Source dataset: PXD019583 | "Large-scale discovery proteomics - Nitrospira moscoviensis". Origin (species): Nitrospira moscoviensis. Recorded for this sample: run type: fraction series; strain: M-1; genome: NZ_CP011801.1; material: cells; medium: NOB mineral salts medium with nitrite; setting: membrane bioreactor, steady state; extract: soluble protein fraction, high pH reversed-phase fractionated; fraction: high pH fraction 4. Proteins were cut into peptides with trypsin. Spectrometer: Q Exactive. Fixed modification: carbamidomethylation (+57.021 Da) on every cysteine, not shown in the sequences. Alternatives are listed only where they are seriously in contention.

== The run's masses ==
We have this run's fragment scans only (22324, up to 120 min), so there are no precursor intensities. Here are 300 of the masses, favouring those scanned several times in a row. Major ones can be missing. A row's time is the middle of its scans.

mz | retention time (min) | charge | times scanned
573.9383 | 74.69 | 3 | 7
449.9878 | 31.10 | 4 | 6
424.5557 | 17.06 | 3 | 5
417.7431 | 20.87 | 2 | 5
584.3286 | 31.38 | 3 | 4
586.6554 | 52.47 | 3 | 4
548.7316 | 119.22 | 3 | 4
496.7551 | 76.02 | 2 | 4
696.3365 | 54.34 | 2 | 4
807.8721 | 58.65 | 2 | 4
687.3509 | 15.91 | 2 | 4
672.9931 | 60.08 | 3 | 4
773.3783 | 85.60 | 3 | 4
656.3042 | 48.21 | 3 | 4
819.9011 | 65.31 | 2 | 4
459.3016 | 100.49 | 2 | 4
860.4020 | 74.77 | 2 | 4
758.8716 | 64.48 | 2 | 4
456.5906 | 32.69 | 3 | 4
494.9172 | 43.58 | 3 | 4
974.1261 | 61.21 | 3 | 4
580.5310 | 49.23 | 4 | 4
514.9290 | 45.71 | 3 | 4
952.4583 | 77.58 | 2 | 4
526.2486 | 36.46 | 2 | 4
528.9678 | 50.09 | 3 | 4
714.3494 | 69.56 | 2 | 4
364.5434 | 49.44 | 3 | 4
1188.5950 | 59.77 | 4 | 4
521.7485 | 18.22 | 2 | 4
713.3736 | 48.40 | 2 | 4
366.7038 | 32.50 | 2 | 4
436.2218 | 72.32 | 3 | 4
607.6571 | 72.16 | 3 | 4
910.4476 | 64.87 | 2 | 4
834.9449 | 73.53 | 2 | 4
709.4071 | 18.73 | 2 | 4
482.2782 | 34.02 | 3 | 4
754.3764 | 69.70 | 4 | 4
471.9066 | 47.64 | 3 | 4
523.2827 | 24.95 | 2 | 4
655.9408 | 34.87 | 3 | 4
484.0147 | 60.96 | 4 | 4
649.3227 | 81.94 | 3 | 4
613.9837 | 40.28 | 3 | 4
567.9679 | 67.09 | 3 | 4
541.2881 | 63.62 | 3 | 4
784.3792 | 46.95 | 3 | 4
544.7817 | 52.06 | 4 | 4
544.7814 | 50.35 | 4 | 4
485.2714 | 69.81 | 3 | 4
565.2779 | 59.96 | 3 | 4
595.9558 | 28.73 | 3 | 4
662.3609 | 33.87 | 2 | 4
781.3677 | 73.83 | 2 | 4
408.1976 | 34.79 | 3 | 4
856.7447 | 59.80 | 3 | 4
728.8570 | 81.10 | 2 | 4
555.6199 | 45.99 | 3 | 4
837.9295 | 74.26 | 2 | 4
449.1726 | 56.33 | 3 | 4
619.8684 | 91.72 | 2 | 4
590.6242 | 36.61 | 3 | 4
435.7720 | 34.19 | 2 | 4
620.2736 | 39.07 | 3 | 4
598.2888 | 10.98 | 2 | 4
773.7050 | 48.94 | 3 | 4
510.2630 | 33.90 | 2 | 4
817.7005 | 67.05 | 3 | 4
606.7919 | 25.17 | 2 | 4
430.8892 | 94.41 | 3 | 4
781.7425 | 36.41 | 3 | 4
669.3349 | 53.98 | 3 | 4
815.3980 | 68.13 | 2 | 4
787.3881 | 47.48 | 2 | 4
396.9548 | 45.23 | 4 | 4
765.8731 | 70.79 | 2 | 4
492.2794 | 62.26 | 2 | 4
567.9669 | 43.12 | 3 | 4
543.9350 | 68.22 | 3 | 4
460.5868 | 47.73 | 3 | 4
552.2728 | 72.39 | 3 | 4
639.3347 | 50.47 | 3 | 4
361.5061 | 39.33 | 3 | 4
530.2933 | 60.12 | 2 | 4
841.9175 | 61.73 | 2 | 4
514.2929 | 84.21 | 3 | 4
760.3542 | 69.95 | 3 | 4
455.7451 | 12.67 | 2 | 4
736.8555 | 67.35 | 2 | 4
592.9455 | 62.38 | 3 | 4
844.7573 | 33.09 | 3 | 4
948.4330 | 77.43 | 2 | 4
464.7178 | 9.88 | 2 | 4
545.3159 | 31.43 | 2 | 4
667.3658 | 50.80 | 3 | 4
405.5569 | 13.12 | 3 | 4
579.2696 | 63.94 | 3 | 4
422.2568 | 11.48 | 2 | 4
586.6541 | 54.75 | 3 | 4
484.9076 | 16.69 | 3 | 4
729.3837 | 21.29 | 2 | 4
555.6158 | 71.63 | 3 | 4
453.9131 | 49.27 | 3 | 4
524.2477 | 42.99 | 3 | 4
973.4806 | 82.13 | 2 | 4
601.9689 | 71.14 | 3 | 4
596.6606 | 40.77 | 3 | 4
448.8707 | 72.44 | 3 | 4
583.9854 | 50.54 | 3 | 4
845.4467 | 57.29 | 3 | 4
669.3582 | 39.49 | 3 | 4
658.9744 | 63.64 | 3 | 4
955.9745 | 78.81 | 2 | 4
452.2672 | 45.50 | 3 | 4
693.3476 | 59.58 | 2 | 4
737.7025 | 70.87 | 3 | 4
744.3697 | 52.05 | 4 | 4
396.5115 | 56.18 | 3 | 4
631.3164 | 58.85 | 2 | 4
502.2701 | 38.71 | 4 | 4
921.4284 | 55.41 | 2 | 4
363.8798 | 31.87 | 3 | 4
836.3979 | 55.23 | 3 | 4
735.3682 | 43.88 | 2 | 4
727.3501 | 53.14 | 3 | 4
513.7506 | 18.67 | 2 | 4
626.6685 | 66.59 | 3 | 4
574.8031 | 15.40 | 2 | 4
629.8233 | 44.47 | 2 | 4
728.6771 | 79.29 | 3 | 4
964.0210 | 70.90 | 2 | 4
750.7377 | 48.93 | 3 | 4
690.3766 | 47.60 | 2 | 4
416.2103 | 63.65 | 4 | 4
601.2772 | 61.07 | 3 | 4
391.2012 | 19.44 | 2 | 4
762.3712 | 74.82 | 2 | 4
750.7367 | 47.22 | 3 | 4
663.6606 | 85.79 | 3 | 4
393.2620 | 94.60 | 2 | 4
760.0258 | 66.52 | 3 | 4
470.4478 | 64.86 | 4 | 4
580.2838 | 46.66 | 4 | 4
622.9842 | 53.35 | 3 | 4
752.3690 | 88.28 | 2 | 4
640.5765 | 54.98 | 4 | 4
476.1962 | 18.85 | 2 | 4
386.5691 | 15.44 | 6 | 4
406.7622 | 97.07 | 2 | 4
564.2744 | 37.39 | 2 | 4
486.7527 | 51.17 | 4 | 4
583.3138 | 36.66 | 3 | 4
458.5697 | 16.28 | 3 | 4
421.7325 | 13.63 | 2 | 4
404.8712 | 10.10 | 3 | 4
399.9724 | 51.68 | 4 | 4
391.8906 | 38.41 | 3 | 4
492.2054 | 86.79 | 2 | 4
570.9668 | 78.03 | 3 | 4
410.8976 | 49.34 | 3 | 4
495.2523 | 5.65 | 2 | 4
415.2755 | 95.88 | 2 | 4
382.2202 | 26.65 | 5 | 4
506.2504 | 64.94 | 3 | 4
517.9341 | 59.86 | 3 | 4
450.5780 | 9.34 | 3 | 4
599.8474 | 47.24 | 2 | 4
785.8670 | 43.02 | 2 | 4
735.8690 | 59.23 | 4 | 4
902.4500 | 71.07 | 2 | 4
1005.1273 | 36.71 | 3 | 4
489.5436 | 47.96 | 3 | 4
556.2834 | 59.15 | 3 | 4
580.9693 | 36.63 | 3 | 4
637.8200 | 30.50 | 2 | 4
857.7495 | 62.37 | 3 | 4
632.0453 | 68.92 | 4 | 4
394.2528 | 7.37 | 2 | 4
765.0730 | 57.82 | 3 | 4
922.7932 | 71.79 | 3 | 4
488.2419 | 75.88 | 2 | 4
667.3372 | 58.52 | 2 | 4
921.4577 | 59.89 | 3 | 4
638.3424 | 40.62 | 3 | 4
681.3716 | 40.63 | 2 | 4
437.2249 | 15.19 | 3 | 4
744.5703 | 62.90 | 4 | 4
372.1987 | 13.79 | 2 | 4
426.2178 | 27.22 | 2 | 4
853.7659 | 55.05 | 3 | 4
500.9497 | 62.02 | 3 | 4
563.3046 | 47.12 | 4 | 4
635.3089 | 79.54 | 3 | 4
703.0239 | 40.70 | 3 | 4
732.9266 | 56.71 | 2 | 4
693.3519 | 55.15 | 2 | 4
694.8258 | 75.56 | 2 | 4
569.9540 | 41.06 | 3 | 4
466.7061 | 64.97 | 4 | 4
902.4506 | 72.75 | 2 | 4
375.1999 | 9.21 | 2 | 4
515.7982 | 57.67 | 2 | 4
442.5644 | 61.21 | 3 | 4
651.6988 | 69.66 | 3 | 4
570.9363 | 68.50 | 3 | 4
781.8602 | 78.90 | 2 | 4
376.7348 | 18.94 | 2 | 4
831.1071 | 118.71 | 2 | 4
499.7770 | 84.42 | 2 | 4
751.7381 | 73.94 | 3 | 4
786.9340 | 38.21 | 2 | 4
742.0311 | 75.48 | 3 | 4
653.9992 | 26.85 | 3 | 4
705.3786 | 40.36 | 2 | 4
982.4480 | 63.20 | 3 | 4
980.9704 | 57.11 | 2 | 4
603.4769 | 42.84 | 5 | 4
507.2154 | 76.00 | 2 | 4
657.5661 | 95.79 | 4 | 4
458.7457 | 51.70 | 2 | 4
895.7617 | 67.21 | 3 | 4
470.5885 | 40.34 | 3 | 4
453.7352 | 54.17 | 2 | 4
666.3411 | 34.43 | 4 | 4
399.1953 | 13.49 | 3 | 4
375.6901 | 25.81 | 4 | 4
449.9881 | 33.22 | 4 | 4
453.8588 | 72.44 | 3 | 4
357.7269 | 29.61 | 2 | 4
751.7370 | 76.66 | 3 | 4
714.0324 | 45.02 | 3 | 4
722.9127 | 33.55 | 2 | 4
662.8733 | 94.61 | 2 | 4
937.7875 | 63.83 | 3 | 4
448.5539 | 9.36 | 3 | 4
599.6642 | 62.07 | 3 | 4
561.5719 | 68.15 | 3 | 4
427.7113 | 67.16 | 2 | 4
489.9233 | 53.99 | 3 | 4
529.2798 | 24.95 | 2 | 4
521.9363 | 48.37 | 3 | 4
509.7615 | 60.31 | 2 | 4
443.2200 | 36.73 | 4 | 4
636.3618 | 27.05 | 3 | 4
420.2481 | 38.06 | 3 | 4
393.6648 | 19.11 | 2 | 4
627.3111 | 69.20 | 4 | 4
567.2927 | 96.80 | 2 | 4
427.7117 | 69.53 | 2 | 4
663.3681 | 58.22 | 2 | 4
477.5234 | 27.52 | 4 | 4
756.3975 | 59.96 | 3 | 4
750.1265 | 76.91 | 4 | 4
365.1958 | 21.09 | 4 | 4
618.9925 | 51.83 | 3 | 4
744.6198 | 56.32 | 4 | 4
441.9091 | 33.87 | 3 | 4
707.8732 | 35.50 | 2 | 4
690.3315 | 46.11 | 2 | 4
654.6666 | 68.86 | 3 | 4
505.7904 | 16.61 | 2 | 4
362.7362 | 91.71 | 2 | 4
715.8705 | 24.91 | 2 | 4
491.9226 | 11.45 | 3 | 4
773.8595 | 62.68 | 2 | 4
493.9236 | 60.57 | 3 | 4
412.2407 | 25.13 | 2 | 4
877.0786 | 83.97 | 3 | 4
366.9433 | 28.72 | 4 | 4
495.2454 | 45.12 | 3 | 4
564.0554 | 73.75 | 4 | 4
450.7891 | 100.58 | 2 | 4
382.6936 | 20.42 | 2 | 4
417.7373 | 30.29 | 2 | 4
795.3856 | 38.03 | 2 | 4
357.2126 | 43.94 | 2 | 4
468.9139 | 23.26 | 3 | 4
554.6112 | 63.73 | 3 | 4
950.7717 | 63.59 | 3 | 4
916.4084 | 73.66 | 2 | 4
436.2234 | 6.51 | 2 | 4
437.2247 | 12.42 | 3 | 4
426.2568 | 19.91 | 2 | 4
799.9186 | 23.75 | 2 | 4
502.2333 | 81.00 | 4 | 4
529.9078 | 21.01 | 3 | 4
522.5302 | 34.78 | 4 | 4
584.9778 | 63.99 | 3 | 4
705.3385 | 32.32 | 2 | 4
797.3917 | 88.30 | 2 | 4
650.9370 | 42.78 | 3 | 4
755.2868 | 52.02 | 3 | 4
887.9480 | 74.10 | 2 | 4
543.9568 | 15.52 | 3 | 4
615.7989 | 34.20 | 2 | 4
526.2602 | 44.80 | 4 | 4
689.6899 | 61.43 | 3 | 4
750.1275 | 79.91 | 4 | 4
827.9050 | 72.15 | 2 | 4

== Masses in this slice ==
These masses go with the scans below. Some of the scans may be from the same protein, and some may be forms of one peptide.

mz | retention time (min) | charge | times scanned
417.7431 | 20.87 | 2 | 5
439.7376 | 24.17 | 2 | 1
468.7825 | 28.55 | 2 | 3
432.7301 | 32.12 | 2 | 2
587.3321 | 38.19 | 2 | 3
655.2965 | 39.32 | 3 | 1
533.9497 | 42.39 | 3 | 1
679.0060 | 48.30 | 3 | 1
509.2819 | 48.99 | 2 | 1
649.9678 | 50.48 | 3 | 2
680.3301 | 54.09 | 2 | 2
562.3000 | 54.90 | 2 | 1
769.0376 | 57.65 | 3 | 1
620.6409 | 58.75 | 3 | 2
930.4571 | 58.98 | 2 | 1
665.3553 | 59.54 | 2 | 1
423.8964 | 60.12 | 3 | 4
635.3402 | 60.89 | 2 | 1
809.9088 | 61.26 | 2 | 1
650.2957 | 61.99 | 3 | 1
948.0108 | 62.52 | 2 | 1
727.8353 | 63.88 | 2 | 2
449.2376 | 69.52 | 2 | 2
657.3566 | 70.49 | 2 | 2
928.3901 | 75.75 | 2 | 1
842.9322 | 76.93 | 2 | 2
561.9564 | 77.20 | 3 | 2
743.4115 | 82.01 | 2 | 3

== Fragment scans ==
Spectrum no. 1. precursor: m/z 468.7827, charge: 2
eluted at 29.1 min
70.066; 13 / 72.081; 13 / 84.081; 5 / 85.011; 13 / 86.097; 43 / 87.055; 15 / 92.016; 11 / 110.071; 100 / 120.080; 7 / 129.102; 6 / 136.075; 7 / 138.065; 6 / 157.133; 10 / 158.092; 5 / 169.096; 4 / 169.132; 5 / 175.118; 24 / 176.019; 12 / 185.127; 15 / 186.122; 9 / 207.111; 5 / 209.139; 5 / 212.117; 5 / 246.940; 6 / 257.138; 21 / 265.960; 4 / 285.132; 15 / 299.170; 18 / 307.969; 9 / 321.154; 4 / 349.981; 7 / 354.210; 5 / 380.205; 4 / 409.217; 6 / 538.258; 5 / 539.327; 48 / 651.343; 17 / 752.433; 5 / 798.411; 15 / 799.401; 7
Ions assigned:
70.066  imm. P
72.081  imm. V
86.097  imm. L/I
87.055  imm. N
157.133  a2
158.092  y1-NH3
175.118  y1
185.127  b2
299.170  b3
354.210  y3-NH3
539.327  y5
752.433  y7
Likeliest peptide: LANVPAPVR
Assignment confidence: confident
Protein: Light-independent protochlorophyllide reductase subunit B-like C-terminal domain-containing protein (NITMOv2_3652, A0A0K2GGS8)
Probable co-eluting peptide: HFLEAYR (2+), giving b2 285.132, y3 409.217, y4 538.258, y5 651.343, y6 798.411

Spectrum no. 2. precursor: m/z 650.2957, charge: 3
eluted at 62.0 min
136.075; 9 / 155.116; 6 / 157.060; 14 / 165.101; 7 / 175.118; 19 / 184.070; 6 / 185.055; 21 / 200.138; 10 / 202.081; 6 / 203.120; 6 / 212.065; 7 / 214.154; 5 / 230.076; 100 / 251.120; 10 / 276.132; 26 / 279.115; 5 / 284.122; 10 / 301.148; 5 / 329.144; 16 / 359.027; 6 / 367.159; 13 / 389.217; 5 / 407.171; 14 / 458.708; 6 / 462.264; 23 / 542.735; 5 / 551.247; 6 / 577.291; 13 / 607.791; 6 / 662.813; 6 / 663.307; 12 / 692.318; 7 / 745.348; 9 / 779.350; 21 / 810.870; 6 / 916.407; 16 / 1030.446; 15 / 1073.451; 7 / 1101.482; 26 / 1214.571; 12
Ions assigned:
175.118  y1
202.081  a2
212.065  b2-H2O
230.076  b2
251.120  MF-CO internal
276.132  FQ internal
279.115  MF internal
301.148  a3
329.144  b3
389.217  FQI internal
407.171  MFQ internal
458.708  y8^2
462.264  y4
542.735  y10-NH3^2
551.247  y10^2
577.291  y5
607.791  y11^2
662.813  y12-H2O^2
663.307  y12-NH3^2
692.318  y6
745.348  y13^2
779.350  y7
810.870  y14^2
916.407  y8
1030.446  y9
1101.482  y10
1214.571  y11
Likeliest peptide: NN[+0.9840]VMFQIANHSDDSTVR
Assignment confidence: tentative
Could also be: N[+0.9840]NVMFQIANHSDDSTVR, tentative
Protein: Lipoprotein (NITMOv2_4015, A0A0K2GHT1)

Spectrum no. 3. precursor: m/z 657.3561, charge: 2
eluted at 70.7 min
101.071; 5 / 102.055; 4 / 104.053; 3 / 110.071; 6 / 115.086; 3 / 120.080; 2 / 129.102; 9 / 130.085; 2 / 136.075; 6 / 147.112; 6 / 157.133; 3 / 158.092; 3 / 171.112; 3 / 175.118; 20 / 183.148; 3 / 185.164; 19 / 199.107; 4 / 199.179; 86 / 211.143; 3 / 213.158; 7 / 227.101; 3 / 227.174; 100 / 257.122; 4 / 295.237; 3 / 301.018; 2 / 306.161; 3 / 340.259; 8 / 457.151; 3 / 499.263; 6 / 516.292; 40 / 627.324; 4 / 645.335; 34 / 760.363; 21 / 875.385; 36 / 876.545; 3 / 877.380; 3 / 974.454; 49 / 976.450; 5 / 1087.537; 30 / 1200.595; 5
Ions assigned:
102.055  imm. E
104.053  imm. M
158.092  y1-NH3
175.118  y1
183.148  PL-CO internal
185.164  IV-CO internal
199.107  EP-CO internal
199.179  a2
211.143  PL internal
213.158  IV internal
227.101  EP internal
227.174  b2
306.161  y2
340.259  b3
457.151  DDEP internal
499.263  y4-NH3
516.292  y4
627.324  y5-H2O
645.335  y5
760.363  y6
875.385  y7
974.454  y8
1087.537  y9
Likeliest peptide: ILIVDDEPLMR
Assignment confidence: confident
Protein: Sigma-54 dependent transcriptional regulator (NITMOv2_3630, A0A0K2GHD4)

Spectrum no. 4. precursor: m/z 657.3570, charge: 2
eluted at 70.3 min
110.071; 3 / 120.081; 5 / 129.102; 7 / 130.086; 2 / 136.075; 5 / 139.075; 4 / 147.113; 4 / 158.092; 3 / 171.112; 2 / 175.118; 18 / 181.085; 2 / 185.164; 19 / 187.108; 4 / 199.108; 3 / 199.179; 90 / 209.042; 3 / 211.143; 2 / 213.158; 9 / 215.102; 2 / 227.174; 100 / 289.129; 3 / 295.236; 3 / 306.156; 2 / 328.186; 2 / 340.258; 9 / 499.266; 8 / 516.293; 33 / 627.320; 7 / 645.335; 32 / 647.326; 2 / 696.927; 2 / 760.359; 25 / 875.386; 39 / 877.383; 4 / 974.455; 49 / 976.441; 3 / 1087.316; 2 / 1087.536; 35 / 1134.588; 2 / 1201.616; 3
Same precursor as scan 3 and at about the same time. Shared peaks include scan 3's y1, y2, y4, y5, y6, y7, y8 and y9.
Ions assigned:
158.092  y1-NH3
175.118  y1
185.164  IV-CO internal
187.108  VD-CO internal
199.179  a2
211.143  PL internal
213.158  IV internal
215.102  VD internal
227.174  b2
289.129  y2-NH3
306.156  y2
328.186  IVD internal
340.258  b3
499.266  y4-NH3
516.293  y4
627.320  y5-H2O
645.335  y5
760.359  y6
875.386  y7
974.455  y8
1087.536  y9
Likeliest peptide: ILIVDDEPLMR
Assignment confidence: confident
Protein: Sigma-54 dependent transcriptional regulator (NITMOv2_3630, A0A0K2GHD4)

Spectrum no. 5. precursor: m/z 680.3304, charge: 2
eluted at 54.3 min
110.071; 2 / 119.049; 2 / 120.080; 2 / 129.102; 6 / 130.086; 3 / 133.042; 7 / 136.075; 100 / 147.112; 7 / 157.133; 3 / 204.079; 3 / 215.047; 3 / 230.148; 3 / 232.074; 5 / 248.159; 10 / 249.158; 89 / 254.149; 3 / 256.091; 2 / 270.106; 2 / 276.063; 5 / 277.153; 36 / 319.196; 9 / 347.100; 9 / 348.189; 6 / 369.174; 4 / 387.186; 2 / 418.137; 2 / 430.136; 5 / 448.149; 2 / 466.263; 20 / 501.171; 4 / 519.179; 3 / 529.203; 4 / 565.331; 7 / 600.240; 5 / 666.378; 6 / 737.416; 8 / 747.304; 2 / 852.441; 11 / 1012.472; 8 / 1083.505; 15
Ions assigned:
120.080  imm. F
129.102  y1-H2O
130.086  y1-NH3
133.042  imm. C(cam)
136.075  imm. Y
147.112  y1
204.079  AC-CO internal
230.148  y2-H2O
232.074  AC internal
248.159  y2
249.158  a2
276.063  CD internal
277.153  b2
319.196  y3
347.100  ACD internal
348.189  b3
387.186  DATV internal
418.137  ACDA internal
448.149  CDAT internal
466.263  y4
565.331  y5
666.378  y6
737.416  y7
852.441  y8
1012.472  y9
1083.505  y10
Likeliest peptide: YLACDATVFATK
Assignment confidence: confident
Protein: Uncharacterized protein (NITMOv2_3171, A0A0K2GF33)

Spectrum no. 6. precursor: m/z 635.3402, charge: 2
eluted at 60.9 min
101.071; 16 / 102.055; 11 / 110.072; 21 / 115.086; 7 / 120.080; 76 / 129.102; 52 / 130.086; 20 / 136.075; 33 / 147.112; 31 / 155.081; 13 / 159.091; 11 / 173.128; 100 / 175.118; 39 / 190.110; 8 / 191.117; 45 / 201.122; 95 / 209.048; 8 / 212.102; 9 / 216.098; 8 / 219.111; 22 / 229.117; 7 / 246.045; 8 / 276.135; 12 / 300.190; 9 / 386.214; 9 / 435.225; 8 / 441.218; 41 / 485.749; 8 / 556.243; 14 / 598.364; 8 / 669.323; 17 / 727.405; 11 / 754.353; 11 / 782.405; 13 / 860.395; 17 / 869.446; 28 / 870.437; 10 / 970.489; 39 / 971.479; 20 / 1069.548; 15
Ions assigned:
102.055  imm. E
110.072  imm. H
173.128  a2
175.118  y1
201.122  b2
229.117  LD internal
300.190  b3
435.225  y7^2
441.218  y3
485.749  y8^2
556.243  y4
669.323  y5
782.405  y6
869.446  y7
970.489  y8
1069.548  y9
Likeliest peptide: SLVTSLLDHER
Assignment confidence: confident
Protein: Large ribosomal subunit protein bL17 (rplQ, A0A0K2GAN0)

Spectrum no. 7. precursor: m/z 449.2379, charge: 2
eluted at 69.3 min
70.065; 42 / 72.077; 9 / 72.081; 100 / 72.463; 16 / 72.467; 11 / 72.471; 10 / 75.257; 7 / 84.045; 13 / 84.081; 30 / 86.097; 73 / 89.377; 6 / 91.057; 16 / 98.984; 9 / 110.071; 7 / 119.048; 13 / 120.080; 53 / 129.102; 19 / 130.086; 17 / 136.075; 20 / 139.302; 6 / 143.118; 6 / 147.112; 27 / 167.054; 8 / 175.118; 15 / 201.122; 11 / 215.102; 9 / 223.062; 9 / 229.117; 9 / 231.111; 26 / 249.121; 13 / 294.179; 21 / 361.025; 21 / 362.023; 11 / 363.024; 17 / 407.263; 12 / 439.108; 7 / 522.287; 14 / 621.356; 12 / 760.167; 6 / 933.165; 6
Ions assigned:
72.081  imm. V
84.045  imm. E-H2O
84.081  imm. K-NH3
86.097  imm. L/I
120.080  imm. F
129.102  y1-H2O
130.086  y1-NH3
147.112  y1
201.122  DL-CO internal
215.102  VD internal
229.117  DL internal
249.121  a2
294.179  y2
407.263  y3
522.287  y4
621.356  y5
Likeliest peptide: EFVDLFK
Assignment confidence: confident
Protein: Putative Toluene tolerance-type auxiliary component of ABC-type transport system (NITMOv2_3929, A0A0K2GHH4)

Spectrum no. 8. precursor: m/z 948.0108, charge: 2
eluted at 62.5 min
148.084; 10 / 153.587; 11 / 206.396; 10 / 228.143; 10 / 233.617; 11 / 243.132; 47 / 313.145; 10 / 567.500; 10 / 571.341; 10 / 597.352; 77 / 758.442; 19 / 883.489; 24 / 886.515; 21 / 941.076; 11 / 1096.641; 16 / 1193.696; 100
Ions assigned:
243.132  b2
597.352  y11^2
758.442  y7
886.515  y8
1096.641  y10
1193.696  y11
Likeliest peptide: IEVSSGEPPIQVSQAVVR
Assignment confidence: fairly confident
Protein: PilZ domain-containing protein (NITMOv2_3245, A0A0K2GFA4)

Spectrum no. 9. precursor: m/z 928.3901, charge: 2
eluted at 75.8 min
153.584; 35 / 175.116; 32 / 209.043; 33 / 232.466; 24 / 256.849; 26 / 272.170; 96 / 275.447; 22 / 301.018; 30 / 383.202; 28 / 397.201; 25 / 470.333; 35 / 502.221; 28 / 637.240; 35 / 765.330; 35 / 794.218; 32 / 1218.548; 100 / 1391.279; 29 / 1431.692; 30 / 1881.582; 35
Ions assigned: none
Likeliest peptide: unassigned

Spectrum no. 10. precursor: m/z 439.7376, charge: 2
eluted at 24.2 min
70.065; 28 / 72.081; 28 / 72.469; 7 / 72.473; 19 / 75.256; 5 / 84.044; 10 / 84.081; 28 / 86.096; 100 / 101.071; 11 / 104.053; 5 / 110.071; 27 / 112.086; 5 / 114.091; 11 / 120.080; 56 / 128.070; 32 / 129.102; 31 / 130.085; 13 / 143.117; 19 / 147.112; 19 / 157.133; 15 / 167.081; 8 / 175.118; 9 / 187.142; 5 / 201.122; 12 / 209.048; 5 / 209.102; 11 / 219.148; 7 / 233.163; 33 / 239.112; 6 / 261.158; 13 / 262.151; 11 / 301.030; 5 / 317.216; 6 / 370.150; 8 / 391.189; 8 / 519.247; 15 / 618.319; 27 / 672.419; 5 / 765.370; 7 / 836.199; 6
Ions assigned:
72.081  imm. V
84.044  imm. E-H2O
86.096  imm. L/I
101.071  imm. Q
112.086  imm. R-NH3
120.080  imm. F
175.118  y1
233.163  a2
261.158  b2
262.151  y2
391.189  y3
519.247  y4
618.319  y5
765.370  y6
Likeliest peptide: LFVQESR
Assignment confidence: confident
Protein: aldehyde dehydrogenase (NAD(+)) (NITMOv2_4411, A0A0K2GIL8)

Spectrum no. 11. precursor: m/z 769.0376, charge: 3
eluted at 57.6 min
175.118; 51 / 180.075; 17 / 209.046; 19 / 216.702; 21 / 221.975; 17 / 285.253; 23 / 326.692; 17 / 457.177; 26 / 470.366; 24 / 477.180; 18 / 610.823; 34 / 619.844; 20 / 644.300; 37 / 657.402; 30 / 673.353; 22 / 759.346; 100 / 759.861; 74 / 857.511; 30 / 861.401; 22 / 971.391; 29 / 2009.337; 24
Ions assigned: none
Likeliest peptide: unknown

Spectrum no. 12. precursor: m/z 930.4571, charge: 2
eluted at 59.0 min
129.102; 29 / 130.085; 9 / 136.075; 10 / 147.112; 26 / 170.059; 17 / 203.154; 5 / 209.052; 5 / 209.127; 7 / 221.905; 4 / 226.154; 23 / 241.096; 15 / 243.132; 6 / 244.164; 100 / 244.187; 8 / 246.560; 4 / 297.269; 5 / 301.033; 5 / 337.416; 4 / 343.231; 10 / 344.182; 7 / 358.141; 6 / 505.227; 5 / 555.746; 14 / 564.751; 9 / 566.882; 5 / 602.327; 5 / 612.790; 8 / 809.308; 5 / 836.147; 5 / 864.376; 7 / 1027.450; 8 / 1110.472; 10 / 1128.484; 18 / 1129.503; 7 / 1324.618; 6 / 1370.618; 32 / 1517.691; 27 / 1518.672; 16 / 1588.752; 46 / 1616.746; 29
Ions assigned:
129.102  y1-H2O
130.085  y1-NH3
136.075  imm. Y
147.112  y1
226.154  y2-H2O
243.132  IE internal
244.164  y2
343.231  y3
344.182  TIE internal
505.227  b8-H2O^2
555.746  b9-H2O^2
564.751  b9^2
602.327  y5-NH3
612.790  b10-NH3^2
864.376  b7
1027.450  b8
1110.472  b9-H2O
1128.484  b9
1370.618  b11
1517.691  b12
1588.752  a13
1616.746  b13
Likeliest peptide: ETYRGQEYTIEFVPK
Assignment confidence: confident
Protein: Nitrogen regulatory protein PII (glnB, A0A0K2G9Q0)

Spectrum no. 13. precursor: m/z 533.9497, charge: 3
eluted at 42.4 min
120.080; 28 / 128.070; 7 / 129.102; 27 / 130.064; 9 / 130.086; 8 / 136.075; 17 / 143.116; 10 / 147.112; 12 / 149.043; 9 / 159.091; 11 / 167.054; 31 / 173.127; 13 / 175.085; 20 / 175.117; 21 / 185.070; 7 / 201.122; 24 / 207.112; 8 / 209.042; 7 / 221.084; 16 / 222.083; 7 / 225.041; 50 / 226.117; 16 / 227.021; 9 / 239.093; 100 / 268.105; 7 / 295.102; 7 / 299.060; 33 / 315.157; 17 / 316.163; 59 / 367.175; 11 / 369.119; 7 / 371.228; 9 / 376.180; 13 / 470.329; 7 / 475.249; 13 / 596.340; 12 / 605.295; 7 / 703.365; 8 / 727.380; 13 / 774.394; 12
Ions assigned:
129.102  y1-H2O
130.086  y1-NH3
147.112  y1
371.228  b3
376.180  y3
475.249  y4
596.340  b5
703.365  y6
727.380  b6
774.394  y7
Likeliest peptide: KIEPQMVAVEVNDK
Assignment confidence: fairly confident
Protein: Putative Thiamine biosynthesis protein ThiS (NITMOv2_2396, A0A0K2GCX3)

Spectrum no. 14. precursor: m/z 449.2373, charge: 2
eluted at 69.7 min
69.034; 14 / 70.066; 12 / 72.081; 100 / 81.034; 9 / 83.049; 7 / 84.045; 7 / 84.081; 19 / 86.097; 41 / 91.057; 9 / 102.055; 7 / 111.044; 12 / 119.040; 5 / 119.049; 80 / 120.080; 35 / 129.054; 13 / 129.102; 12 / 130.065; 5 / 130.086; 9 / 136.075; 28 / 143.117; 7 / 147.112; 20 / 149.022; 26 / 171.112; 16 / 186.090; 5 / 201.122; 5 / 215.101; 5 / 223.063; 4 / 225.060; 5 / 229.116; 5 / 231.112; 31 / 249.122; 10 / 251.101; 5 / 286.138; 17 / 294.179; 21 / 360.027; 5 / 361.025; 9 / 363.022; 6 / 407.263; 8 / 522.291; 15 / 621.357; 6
The same precursor as scan 7 and at about the same time. Shared peaks include that scan's y1, y2, y3, y4 and y5.
Ions assigned:
72.081  imm. V
84.045  imm. E-H2O
84.081  imm. K-NH3
86.097  imm. L/I
102.055  a1
120.080  imm. F
129.102  y1-H2O
130.086  y1-NH3
147.112  y1
201.122  DL-CO internal
215.101  VD internal
229.116  DL internal
249.122  a2
294.179  y2
407.263  y3
522.291  y4
621.357  y5
Likeliest peptide: EFVDLFK
Assignment confidence: confident
Protein: Putative Toluene tolerance-type auxiliary component of ABC-type transport system (NITMOv2_3929, A0A0K2GHH4)

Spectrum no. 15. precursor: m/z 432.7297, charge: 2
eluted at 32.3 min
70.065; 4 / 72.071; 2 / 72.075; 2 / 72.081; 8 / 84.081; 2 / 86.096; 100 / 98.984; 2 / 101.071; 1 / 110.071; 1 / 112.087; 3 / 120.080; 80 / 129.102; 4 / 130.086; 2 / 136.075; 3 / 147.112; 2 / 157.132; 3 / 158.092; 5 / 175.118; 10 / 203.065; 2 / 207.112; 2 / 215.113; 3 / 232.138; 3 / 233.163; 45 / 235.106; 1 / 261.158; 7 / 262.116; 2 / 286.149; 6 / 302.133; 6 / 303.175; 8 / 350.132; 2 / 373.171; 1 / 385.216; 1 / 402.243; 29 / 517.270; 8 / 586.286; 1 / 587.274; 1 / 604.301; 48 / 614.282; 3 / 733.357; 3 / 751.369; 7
Ions assigned:
72.081  imm. V
86.096  imm. L/I
112.087  imm. R-NH3
120.080  imm. F
158.092  y1-NH3
175.118  y1
203.065  SD internal
207.112  FS-CO internal
215.113  y2-NH3
232.138  y2
233.163  a2
235.106  FS internal
261.158  b2
286.149  y3-NH3
302.133  SDV internal
303.175  y3
350.132  FSD internal
373.171  SDVA internal
385.216  y4-NH3
402.243  y4
517.270  y5
586.286  y6-H2O
587.274  y6-NH3
604.301  y6
733.357  y7-H2O
751.369  y7
Likeliest peptide: LFSDVAGR
Assignment confidence: confident
Protein: Large ribosomal subunit protein bL17 (rplQ, A0A0K2GAN0)

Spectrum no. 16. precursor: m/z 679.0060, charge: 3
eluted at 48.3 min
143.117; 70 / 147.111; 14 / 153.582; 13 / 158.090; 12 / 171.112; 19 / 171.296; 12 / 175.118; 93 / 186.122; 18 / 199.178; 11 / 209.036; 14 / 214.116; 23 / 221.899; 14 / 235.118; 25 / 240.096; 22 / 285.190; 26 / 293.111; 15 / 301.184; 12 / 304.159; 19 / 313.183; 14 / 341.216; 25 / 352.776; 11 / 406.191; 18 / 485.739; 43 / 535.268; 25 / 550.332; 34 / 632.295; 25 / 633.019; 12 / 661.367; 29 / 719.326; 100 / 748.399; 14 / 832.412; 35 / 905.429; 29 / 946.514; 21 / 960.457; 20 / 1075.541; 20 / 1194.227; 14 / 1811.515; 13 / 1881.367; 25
Ions assigned:
143.117  a2
158.090  y1-NH3
171.112  b2
175.118  y1
235.118  PH internal
304.159  y2
313.183  AAGI internal
632.295  y5
719.326  y6
832.412  y7
946.514  b11
960.457  y8
1075.541  b12
Likeliest peptide: GLGTAPHAAGIEQLSAQEER
Assignment confidence: fairly confident
Protein: Transcriptional regulatory protein DevR (DosR) (devR, A0A0K2G6X7)

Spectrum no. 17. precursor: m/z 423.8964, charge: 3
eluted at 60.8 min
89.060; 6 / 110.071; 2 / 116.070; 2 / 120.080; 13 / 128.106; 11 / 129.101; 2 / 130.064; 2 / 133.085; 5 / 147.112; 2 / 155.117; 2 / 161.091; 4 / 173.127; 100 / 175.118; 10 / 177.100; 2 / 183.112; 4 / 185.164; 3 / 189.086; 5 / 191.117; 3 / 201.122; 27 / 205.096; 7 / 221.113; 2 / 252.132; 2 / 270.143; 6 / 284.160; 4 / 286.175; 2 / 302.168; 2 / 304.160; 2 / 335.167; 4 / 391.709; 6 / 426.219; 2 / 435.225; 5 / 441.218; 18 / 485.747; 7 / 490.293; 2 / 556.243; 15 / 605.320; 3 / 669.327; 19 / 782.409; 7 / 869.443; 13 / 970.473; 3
The same neutral mass as scan 6, at another charge and at about the same time. Recurring here: that scan's y1, y3, y4, y5, y6, y7, y7^2 and y8^2.
Ions assigned:
110.071  imm. H
161.091  TS-CO internal
173.127  a2
175.118  y1
183.112  b2-H2O
189.086  TS internal
201.122  b2
221.113  y3^2
284.160  TSL-H2O internal
302.168  TSL internal
304.160  y2
335.167  y5^2
391.709  y6^2
426.219  y7-H2O^2
435.225  y7^2
441.218  y3
485.747  y8^2
556.243  y4
669.327  y5
782.409  y6
869.443  y7
Likeliest peptide: SLVTSLLDHER
Assignment confidence: confident
Protein: Large ribosomal subunit protein bL17 (rplQ, A0A0K2GAN0)

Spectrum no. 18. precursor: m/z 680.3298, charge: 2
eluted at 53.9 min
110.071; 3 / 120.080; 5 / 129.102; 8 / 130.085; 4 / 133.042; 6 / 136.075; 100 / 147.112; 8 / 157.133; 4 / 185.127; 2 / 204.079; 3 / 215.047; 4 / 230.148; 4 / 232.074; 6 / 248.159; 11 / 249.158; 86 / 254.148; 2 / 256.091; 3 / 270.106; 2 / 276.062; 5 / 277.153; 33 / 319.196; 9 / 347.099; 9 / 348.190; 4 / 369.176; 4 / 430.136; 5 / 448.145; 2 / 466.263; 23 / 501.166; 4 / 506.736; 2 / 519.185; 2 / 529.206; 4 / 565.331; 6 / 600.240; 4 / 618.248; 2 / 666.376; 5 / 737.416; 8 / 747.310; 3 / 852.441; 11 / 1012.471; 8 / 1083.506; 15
Same precursor as scan 5 and at about the same time. The peaks in common include scan 5's y3, y4, y5, y6, y7, y8, y9 and y10.
Ions assigned:
120.080  imm. F
129.102  y1-H2O
130.085  y1-NH3
133.042  imm. C(cam)
136.075  imm. Y
147.112  y1
157.133  LA-CO internal
185.127  LA internal
204.079  AC-CO internal
230.148  y2-H2O
232.074  AC internal
248.159  y2
249.158  a2
276.062  CD internal
277.153  b2
319.196  y3
347.099  ACD internal
348.190  b3
448.145  CDAT internal
466.263  y4
506.736  y9^2
565.331  y5
666.376  y6
737.416  y7
852.441  y8
1012.471  y9
1083.506  y10
Likeliest peptide: YLACDATVFATK
Assignment confidence: confident
Protein: Uncharacterized protein (NITMOv2_3171, A0A0K2GF33)

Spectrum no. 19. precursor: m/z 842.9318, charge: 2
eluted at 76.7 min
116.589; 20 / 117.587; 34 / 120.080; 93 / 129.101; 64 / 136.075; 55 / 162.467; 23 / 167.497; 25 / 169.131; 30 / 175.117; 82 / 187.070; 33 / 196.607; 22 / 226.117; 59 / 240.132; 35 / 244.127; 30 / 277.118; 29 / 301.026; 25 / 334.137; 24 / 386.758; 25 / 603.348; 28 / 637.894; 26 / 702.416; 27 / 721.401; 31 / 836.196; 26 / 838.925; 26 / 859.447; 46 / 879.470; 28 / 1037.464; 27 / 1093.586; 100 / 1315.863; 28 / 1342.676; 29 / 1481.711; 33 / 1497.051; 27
Ions assigned:
120.080  imm. F
136.075  imm. Y
175.117  y1
187.070  b2
334.137  b3
603.348  y5
702.416  y6
1093.586  y9
Likeliest peptide: EGFEKDYIVSVLER selected as M+1
Assignment confidence: fairly confident
Protein: Sigma-54 dependent transcriptional regulator (NITMOv2_3630, A0A0K2GHD4)

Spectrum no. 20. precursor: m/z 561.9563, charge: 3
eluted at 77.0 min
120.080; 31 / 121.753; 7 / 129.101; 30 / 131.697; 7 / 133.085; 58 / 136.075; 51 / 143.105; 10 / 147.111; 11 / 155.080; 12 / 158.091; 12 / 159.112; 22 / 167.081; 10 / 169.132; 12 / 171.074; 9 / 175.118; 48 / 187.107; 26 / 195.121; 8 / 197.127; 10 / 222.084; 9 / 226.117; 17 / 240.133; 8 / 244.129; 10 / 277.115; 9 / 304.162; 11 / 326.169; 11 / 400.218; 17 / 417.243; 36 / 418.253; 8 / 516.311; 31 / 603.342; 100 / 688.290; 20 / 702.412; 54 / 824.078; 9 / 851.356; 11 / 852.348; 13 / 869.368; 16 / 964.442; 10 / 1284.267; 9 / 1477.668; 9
Ions assigned:
120.080  imm. F
136.075  imm. Y
158.091  y1-NH3
159.112  VS-CO internal
175.118  y1
187.107  VS internal
244.129  KD internal
277.115  FE internal
304.162  y2
400.218  y3-NH3
417.243  y3
516.311  y4
603.342  y5
688.290  b6-H2O
702.412  y6
851.356  b7-H2O
869.368  b7
964.442  b8-H2O
Likeliest peptide: EGFEKDYIVSVLER
Assignment confidence: confident
Protein: Sigma-54 dependent transcriptional regulator (NITMOv2_3630, A0A0K2GHD4)

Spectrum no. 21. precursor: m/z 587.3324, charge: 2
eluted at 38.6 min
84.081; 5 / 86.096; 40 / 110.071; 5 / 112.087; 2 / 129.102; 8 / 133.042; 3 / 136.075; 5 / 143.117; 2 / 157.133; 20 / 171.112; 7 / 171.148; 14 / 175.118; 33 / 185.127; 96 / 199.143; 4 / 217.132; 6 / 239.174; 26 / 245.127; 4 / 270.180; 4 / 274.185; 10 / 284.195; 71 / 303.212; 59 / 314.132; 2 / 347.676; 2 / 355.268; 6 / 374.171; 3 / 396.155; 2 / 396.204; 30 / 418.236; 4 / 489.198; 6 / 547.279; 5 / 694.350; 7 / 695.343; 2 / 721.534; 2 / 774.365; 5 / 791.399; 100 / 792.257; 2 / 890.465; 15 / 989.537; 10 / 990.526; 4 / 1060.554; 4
Ions assigned:
84.081  imm. K-NH3
86.096  imm. L/I
112.087  imm. R-NH3
143.117  AV-CO internal
157.133  a2
171.112  AV internal
171.148  VV-CO internal
175.118  y1
185.127  b2
199.143  VV internal
217.132  PF-CO internal
245.127  PF internal
270.180  AVV internal
284.195  b3
303.212  y2
347.676  y5^2
374.171  PFE internal
396.204  y6^2
418.236  y3
489.198  PFED internal
547.279  y4
694.350  y5
774.365  y6-NH3
791.399  y6
890.465  y7
989.537  y8
Likeliest peptide: IAVVPFEDKR
Assignment confidence: confident
Protein: Lipoprotein (NITMOv2_4015, A0A0K2GHT1)

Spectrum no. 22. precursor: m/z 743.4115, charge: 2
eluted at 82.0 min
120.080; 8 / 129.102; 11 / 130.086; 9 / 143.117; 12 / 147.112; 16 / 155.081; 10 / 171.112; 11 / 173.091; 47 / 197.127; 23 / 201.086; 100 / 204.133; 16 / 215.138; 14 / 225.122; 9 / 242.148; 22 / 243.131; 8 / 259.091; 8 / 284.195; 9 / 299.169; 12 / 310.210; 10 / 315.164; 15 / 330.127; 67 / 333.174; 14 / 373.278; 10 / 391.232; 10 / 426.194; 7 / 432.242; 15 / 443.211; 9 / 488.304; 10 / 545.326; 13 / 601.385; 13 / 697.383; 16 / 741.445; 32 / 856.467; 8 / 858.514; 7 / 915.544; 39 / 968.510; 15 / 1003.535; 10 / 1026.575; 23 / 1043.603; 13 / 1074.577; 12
Ions assigned:
129.102  y1-H2O
130.086  y1-NH3
147.112  y1
173.091  a2
201.086  b2
215.138  EI-CO internal
225.122  EI-H2O internal
242.148  IQ internal
243.131  EI internal
259.091  EE internal
299.169  IQG internal
315.164  GGTV internal
330.127  b3
373.278  y3
443.211  b4
488.304  y4
601.385  y5
915.544  y9
1026.575  y10-NH3
1043.603  y10
Likeliest peptide: AEEIQGGTVLDLLK
Assignment confidence: fairly confident
Protein: Putative Thiamine biosynthesis protein ThiS (NITMOv2_2396, A0A0K2GCX3)
Probable co-eluting peptide: LGIQAFDPVLVEGK (2+), giving b2 171.112, y2 204.133, b3 284.195, y3 333.174, y4 432.242, y5 545.326, y7 741.445, y8 856.467, y9 1003.535, y10 1074.577

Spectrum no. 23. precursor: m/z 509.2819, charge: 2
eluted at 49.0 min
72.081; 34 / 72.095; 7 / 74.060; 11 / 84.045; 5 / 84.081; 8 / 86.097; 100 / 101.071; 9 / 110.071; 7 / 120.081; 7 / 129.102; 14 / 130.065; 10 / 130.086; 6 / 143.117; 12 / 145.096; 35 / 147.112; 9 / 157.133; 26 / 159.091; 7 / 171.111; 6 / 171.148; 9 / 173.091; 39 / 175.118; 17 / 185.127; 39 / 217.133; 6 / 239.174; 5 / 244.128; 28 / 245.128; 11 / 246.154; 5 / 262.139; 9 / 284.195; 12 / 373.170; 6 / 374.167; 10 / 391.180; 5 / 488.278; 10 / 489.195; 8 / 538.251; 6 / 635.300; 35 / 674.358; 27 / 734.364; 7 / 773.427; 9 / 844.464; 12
Against scan 21, this peptide measures about 156.10 Da lighter. The peaks in common include that scan's b2 and b3. Moved by the same mass: scan 21's y2 to 147.112 (y1 here), y3 to 262.139 (y2 here), y4 to 391.180 (y3 here), y5 to 538.251 (y4 here), y6 to 635.300 (y5 here).
Ions assigned:
72.081  imm. V
84.045  imm. E-H2O
84.081  imm. K-NH3
86.097  imm. L/I
120.081  imm. F
129.102  y1-H2O
130.086  y1-NH3
143.117  AV-CO internal
147.112  y1
157.133  a2
171.111  AV internal
185.127  b2
217.133  PF-CO internal
244.128  y2-H2O
245.128  PF internal
262.139  y2
284.195  b3
373.170  y3-H2O
374.167  PFE internal
391.180  y3
489.195  PFED internal
538.251  y4
635.300  y5
734.364  y6
Likeliest peptide: IAVVPFEDK
Assignment confidence: confident
Protein: Lipoprotein (NITMOv2_4015, A0A0K2GHT1)
Probable co-eluting peptide: TAAVWALER (2+), giving b2 173.091, y1 175.118, y4 488.278, y5 674.358, y6 773.427, y7 844.464

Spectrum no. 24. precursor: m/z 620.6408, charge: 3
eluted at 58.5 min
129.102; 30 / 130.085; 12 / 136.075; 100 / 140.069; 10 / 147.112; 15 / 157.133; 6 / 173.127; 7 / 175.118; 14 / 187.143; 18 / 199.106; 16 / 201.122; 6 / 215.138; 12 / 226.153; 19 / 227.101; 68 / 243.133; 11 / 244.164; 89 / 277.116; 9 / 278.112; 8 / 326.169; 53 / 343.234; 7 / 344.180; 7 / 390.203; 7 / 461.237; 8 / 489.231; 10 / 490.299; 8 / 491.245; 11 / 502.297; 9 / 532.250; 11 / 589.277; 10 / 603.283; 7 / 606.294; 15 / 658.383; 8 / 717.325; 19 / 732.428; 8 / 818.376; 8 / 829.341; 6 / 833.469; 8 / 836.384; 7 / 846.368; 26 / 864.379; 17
The same neutral mass as scan 12, at another charge and at about the same time. The peaks in common include scan 12's b7, y1, y2 and y3.
Ions assigned:
129.102  y1-H2O
130.085  y1-NH3
136.075  imm. Y
147.112  y1
187.143  TI-CO internal
215.138  TI internal
226.153  y2-H2O
243.133  IE internal
244.164  y2
277.116  EF internal
326.169  TIE-H2O internal
343.234  y3
344.180  TIE internal
390.203  IEF internal
490.299  y4
491.245  TIEF internal
532.250  b4-H2O
717.325  b6-H2O
732.428  y6
833.469  y7
836.384  a7
846.368  b7-H2O
864.379  b7
Likeliest peptide: ETYRGQEYTIEFVPK
Assignment confidence: confident
Protein: Nitrogen regulatory protein PII (glnB, A0A0K2G9Q0)

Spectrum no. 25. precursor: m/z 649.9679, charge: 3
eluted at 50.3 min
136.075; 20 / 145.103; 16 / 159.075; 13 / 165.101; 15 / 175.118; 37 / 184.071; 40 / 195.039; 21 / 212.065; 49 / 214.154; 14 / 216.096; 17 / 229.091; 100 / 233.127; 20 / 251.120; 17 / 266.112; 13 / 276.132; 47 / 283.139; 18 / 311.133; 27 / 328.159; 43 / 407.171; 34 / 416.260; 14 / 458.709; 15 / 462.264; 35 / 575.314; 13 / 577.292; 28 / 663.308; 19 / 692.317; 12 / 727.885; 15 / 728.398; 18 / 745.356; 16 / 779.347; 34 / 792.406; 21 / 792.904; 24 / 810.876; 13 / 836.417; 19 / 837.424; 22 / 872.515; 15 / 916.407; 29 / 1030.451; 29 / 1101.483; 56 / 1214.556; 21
Ions assigned:
175.118  y1
212.065  b2-NH3
229.091  b2
276.132  FQ internal
311.133  b3-NH3
328.159  b3
407.171  MFQ internal
458.709  y8^2
462.264  y4
577.292  y5
663.308  y12-NH3^2
692.317  y6
745.356  y13^2
779.347  y7
810.876  y14^2
916.407  y8
1030.451  y9
1101.483  y10
1214.556  y11
Likeliest peptide: NNVMFQIANHSDDSTVR
Assignment confidence: confident
Protein: Lipoprotein (NITMOv2_4015, A0A0K2GHT1)

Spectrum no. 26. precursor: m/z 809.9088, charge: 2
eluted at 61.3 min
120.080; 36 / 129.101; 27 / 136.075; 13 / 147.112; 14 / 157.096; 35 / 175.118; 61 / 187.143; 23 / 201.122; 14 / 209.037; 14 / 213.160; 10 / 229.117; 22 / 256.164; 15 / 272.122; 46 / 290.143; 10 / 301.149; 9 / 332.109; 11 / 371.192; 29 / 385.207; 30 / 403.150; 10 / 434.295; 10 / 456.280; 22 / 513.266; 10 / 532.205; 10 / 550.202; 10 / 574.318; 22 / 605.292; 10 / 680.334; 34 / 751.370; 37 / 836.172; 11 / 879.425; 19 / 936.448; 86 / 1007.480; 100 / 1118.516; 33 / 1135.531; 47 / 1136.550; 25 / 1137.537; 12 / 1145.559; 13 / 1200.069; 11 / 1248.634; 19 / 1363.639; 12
Ions assigned:
120.080  imm. F
129.101  a2
157.096  b2
175.118  y1
201.122  DL-CO internal
229.117  DL internal
256.164  b3
272.122  GVD internal
290.143  y2
371.192  b4
385.207  GVDL internal
605.292  y5-H2O
680.334  y6
751.370  y7
879.425  y8
936.448  y9
1007.480  y10
1118.516  y11-NH3
1135.531  y11
1248.634  y12
1363.639  y13
Likeliest peptide: VGVDLQAGQAGSFVDR
Assignment confidence: confident
Protein: Light-independent protochlorophyllide reductase subunit B-like C-terminal domain-containing protein (NITMOv2_3652, A0A0K2GGS8)

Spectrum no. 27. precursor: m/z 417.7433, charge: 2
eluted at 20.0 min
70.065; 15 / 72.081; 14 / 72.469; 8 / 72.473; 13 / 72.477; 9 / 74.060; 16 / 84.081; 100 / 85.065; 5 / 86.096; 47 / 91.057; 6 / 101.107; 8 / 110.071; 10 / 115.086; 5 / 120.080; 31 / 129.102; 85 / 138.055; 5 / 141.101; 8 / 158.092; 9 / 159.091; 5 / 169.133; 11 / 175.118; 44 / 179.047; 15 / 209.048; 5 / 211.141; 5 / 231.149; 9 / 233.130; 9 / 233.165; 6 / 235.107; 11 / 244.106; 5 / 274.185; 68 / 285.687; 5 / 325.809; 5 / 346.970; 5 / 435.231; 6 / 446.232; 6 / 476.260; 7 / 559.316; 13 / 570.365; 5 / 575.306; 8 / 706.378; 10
Ions assigned:
72.081  imm. V
84.081  imm. K-NH3
86.096  imm. L/I
101.107  a1
120.080  imm. F
158.092  y1-NH3
175.118  y1
274.185  y2
446.232  y4
559.316  y5
706.378  y6
Likeliest peptide: KFLGDVR
Assignment confidence: confident
Protein: Lipoprotein (NITMOv2_4015, A0A0K2GHT1)

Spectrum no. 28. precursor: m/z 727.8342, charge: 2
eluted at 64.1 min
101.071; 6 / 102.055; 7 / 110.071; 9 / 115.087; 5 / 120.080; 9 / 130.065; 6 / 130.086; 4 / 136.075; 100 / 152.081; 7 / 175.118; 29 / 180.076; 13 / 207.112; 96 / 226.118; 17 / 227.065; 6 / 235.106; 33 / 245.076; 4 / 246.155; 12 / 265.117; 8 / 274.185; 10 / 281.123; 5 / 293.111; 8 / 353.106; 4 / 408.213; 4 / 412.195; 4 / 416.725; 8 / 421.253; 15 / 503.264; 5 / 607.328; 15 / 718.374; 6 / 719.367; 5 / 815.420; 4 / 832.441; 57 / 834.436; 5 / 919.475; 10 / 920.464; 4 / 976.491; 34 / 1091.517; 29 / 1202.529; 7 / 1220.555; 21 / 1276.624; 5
Ions assigned:
101.071  imm. Q
102.055  imm. E
120.080  imm. F
136.075  imm. Y
175.118  y1
207.112  a2
226.118  PQ internal
227.065  ED-H2O internal
235.106  b2
245.076  ED internal
265.117  YE-CO internal
274.185  y2
293.111  YE internal
408.213  y6-NH3^2
412.195  PQW internal
416.725  y6^2
421.253  y3
607.328  y4
815.420  y6-NH3
832.441  y6
919.475  y7
976.491  y8
1091.517  y9
1220.555  y10
Likeliest peptide: AYEDGSPQWFVR
Assignment confidence: confident
Protein: Light-independent protochlorophyllide reductase subunit B-like C-terminal domain-containing protein (NITMOv2_3652, A0A0K2GGS8)

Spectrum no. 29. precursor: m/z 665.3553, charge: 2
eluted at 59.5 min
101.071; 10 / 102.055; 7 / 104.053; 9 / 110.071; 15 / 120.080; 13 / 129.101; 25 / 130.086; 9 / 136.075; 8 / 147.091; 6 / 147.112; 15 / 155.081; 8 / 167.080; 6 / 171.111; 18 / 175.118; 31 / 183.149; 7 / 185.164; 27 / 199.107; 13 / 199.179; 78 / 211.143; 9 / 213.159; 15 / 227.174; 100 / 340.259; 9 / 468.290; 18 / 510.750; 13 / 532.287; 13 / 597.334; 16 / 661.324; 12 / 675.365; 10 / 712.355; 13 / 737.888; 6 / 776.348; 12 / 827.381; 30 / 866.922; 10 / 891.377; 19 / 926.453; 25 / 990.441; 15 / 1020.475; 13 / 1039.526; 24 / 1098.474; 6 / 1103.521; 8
Against scan 4, the neutral mass is about 16.00 Da heavier. Recurring here: that scan's b2, b3 and y1. Shifted by that mass: that scan's y4 to 532.287, y5 to 661.324, y6 to 776.348, y7 to 891.377, y8 to 990.441.
Ions assigned:
102.055  imm. E
104.053  imm. M
175.118  y1
183.149  PL-CO internal
185.164  IV-CO internal
199.179  a2
211.143  PL internal
213.159  IV internal
227.174  b2
340.259  b3
468.290  y4-CH4SO
532.287  y4
661.324  y5
712.355  y6-CH4SO
776.348  y6
827.381  y7-CH4SO
891.377  y7
990.441  y8
1039.526  y9-CH4SO
1103.521  y9
Likeliest peptide: ILIVDDEPLM[+15.9949]R
Assignment confidence: confident
Protein: Sigma-54 dependent transcriptional regulator (NITMOv2_3630, A0A0K2GHD4)

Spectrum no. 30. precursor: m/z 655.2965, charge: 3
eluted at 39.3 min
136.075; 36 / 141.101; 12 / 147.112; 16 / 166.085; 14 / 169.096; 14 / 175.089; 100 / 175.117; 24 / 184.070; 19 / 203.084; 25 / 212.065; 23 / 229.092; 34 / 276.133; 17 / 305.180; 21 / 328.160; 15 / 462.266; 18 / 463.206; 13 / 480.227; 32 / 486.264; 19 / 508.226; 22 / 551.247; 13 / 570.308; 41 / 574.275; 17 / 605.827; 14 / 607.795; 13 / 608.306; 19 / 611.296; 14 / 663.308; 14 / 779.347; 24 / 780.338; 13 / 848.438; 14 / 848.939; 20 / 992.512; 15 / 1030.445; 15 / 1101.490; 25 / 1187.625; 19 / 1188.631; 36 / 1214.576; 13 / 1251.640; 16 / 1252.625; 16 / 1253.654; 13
Against scan 25, the neutral mass is about 15.99 Da heavier. Recurring here: that scan's b2, b3, y1, y4, y7, y9, y10 and y11.
Ions assigned:
175.117  y1
212.065  b2-NH3
229.092  b2
328.160  b3
462.266  y4
551.247  y10^2
607.795  y11^2
663.308  y12-NH3^2
779.347  y7
1030.445  y9
1101.490  y10
1214.576  y11
Likeliest peptide: NNVM[+15.9949]FQIANHSDDSTVR
Assignment confidence: confident
Protein: Lipoprotein (NITMOv2_4015, A0A0K2GHT1)

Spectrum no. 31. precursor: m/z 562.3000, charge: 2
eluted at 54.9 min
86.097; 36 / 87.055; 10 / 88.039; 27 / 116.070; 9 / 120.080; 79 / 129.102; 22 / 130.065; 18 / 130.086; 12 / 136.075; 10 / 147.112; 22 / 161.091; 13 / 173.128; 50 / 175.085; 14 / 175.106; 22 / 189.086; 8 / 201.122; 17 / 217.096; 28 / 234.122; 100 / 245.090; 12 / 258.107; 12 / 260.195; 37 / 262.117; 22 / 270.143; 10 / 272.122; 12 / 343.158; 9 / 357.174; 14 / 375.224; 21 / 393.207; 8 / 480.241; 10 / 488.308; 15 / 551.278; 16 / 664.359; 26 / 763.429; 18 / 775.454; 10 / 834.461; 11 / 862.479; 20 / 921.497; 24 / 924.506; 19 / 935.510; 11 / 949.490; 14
Ions assigned:
86.097  imm. L/I
87.055  a1
88.039  imm. D
120.080  imm. F
129.102  y1-H2O
130.086  y1-NH3
147.112  y1
161.091  ST-CO internal
173.128  TV-CO internal
189.086  ST internal
201.122  TV internal
234.122  a2
245.090  b2-NH3
260.195  y2
262.117  b2
375.224  y3
488.308  y4
775.454  y7
862.479  y8
Likeliest peptide: NFSSTVIDLK
Assignment confidence: confident
Protein: Protein-export membrane protein SecG (secG, A0A0K2G8Z0)

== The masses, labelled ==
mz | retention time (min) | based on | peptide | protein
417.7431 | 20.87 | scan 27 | KFLGDVR | Lipoprotein (A0A0K2GHT1)
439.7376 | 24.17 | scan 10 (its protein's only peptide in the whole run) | LFVQESR | aldehyde dehydrogenase (NAD(+)) (A0A0K2GIL8) (rests on one peptide)
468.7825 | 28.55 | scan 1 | LANVPAPVR | Light-independent protochlorophyllide reductase subunit B-like C-terminal domain-containing protein (A0A0K2GGS8)
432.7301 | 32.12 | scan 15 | LFSDVAGR | rplQ
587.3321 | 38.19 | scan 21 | IAVVPFEDKR | Lipoprotein (A0A0K2GHT1)
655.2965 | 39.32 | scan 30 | NNVM[+15.9949]FQIANHSDDSTVR | Lipoprotein (A0A0K2GHT1)
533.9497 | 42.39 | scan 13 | KIEPQMVAVEVNDK | Putative Thiamine biosynthesis protein ThiS (A0A0K2GCX3)
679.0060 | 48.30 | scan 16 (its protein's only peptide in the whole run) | GLGTAPHAAGIEQLSAQEER | devR (rests on one peptide)
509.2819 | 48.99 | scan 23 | IAVVPFEDK | Lipoprotein (A0A0K2GHT1)
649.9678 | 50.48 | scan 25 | NNVMFQIANHSDDSTVR | Lipoprotein (A0A0K2GHT1)
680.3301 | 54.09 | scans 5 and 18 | YLACDATVFATK | Uncharacterized protein (A0A0K2GF33)
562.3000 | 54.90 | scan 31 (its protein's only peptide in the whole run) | NFSSTVIDLK | secG (rests on one peptide)
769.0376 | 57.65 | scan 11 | unlabelled | -
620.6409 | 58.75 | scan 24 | ETYRGQEYTIEFVPK | glnB
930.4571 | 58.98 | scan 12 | ETYRGQEYTIEFVPK | glnB
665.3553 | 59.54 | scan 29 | ILIVDDEPLM[+15.9949]R | Sigma-54 dependent transcriptional regulator (A0A0K2GHD4)
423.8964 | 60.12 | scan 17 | SLVTSLLDHER | rplQ
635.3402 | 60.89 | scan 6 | SLVTSLLDHER | rplQ
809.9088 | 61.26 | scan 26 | VGVDLQAGQAGSFVDR | Light-independent protochlorophyllide reductase subunit B-like C-terminal domain-containing protein (A0A0K2GGS8)
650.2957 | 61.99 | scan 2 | NN[+0.9840]VMFQIANHSDDSTVR (site uncertain) | Lipoprotein (A0A0K2GHT1)
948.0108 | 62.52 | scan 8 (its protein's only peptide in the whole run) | IEVSSGEPPIQVSQAVVR | PilZ domain-containing protein (A0A0K2GFA4) (rests on one peptide)
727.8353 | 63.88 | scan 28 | AYEDGSPQWFVR | Light-independent protochlorophyllide reductase subunit B-like C-terminal domain-containing protein (A0A0K2GGS8)
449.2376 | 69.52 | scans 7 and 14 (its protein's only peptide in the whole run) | EFVDLFK | Putative Toluene tolerance-type auxiliary component of ABC-type transport system (A0A0K2GHH4) (rests on one peptide)
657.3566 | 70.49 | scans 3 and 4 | ILIVDDEPLMR | Sigma-54 dependent transcriptional regulator (A0A0K2GHD4)
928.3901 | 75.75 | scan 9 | unlabelled | -
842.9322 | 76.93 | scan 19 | EGFEKDYIVSVLER selected as M+1 | Sigma-54 dependent transcriptional regulator (A0A0K2GHD4)
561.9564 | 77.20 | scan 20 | EGFEKDYIVSVLER | Sigma-54 dependent transcriptional regulator (A0A0K2GHD4)
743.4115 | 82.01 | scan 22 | AEEIQGGTVLDLLK | Putative Thiamine biosynthesis protein ThiS (A0A0K2GCX3)

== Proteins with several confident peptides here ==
- Scans 1, 26 and 28: 3 peptides of Light-independent protochlorophyllide reductase subunit B-like C-terminal domain-containing protein (NITMOv2_3652, A0A0K2GGS8). These scans cover residues 19-30, 40-55 and 117-125 of its 164 residues.
- Scans 2, 21, 23, 25, 27 and 30: 4 peptides of Lipoprotein (NITMOv2_4015, A0A0K2GHT1). These scans cover residues 46-55, 139-155 and 188-194 of its 203 residues.
- Scans 3, 4, 19, 20 and 29: 2 peptides of Sigma-54 dependent transcriptional regulator (NITMOv2_3630, A0A0K2GHD4). These scans cover residues 6-16 and 429-442 of its 482 residues.
- Scans 6, 15 and 17: 2 peptides of Large ribosomal subunit protein bL17 (rplQ, A0A0K2GAN0). These scans cover residues 23-33 and 79-86 of its 142 residues.
- Scans 13 and 22: 2 peptides of Putative Thiamine biosynthesis protein ThiS (NITMOv2_2396, A0A0K2GCX3). These scans cover residues 9-22 and 25-38 of its 66 residues.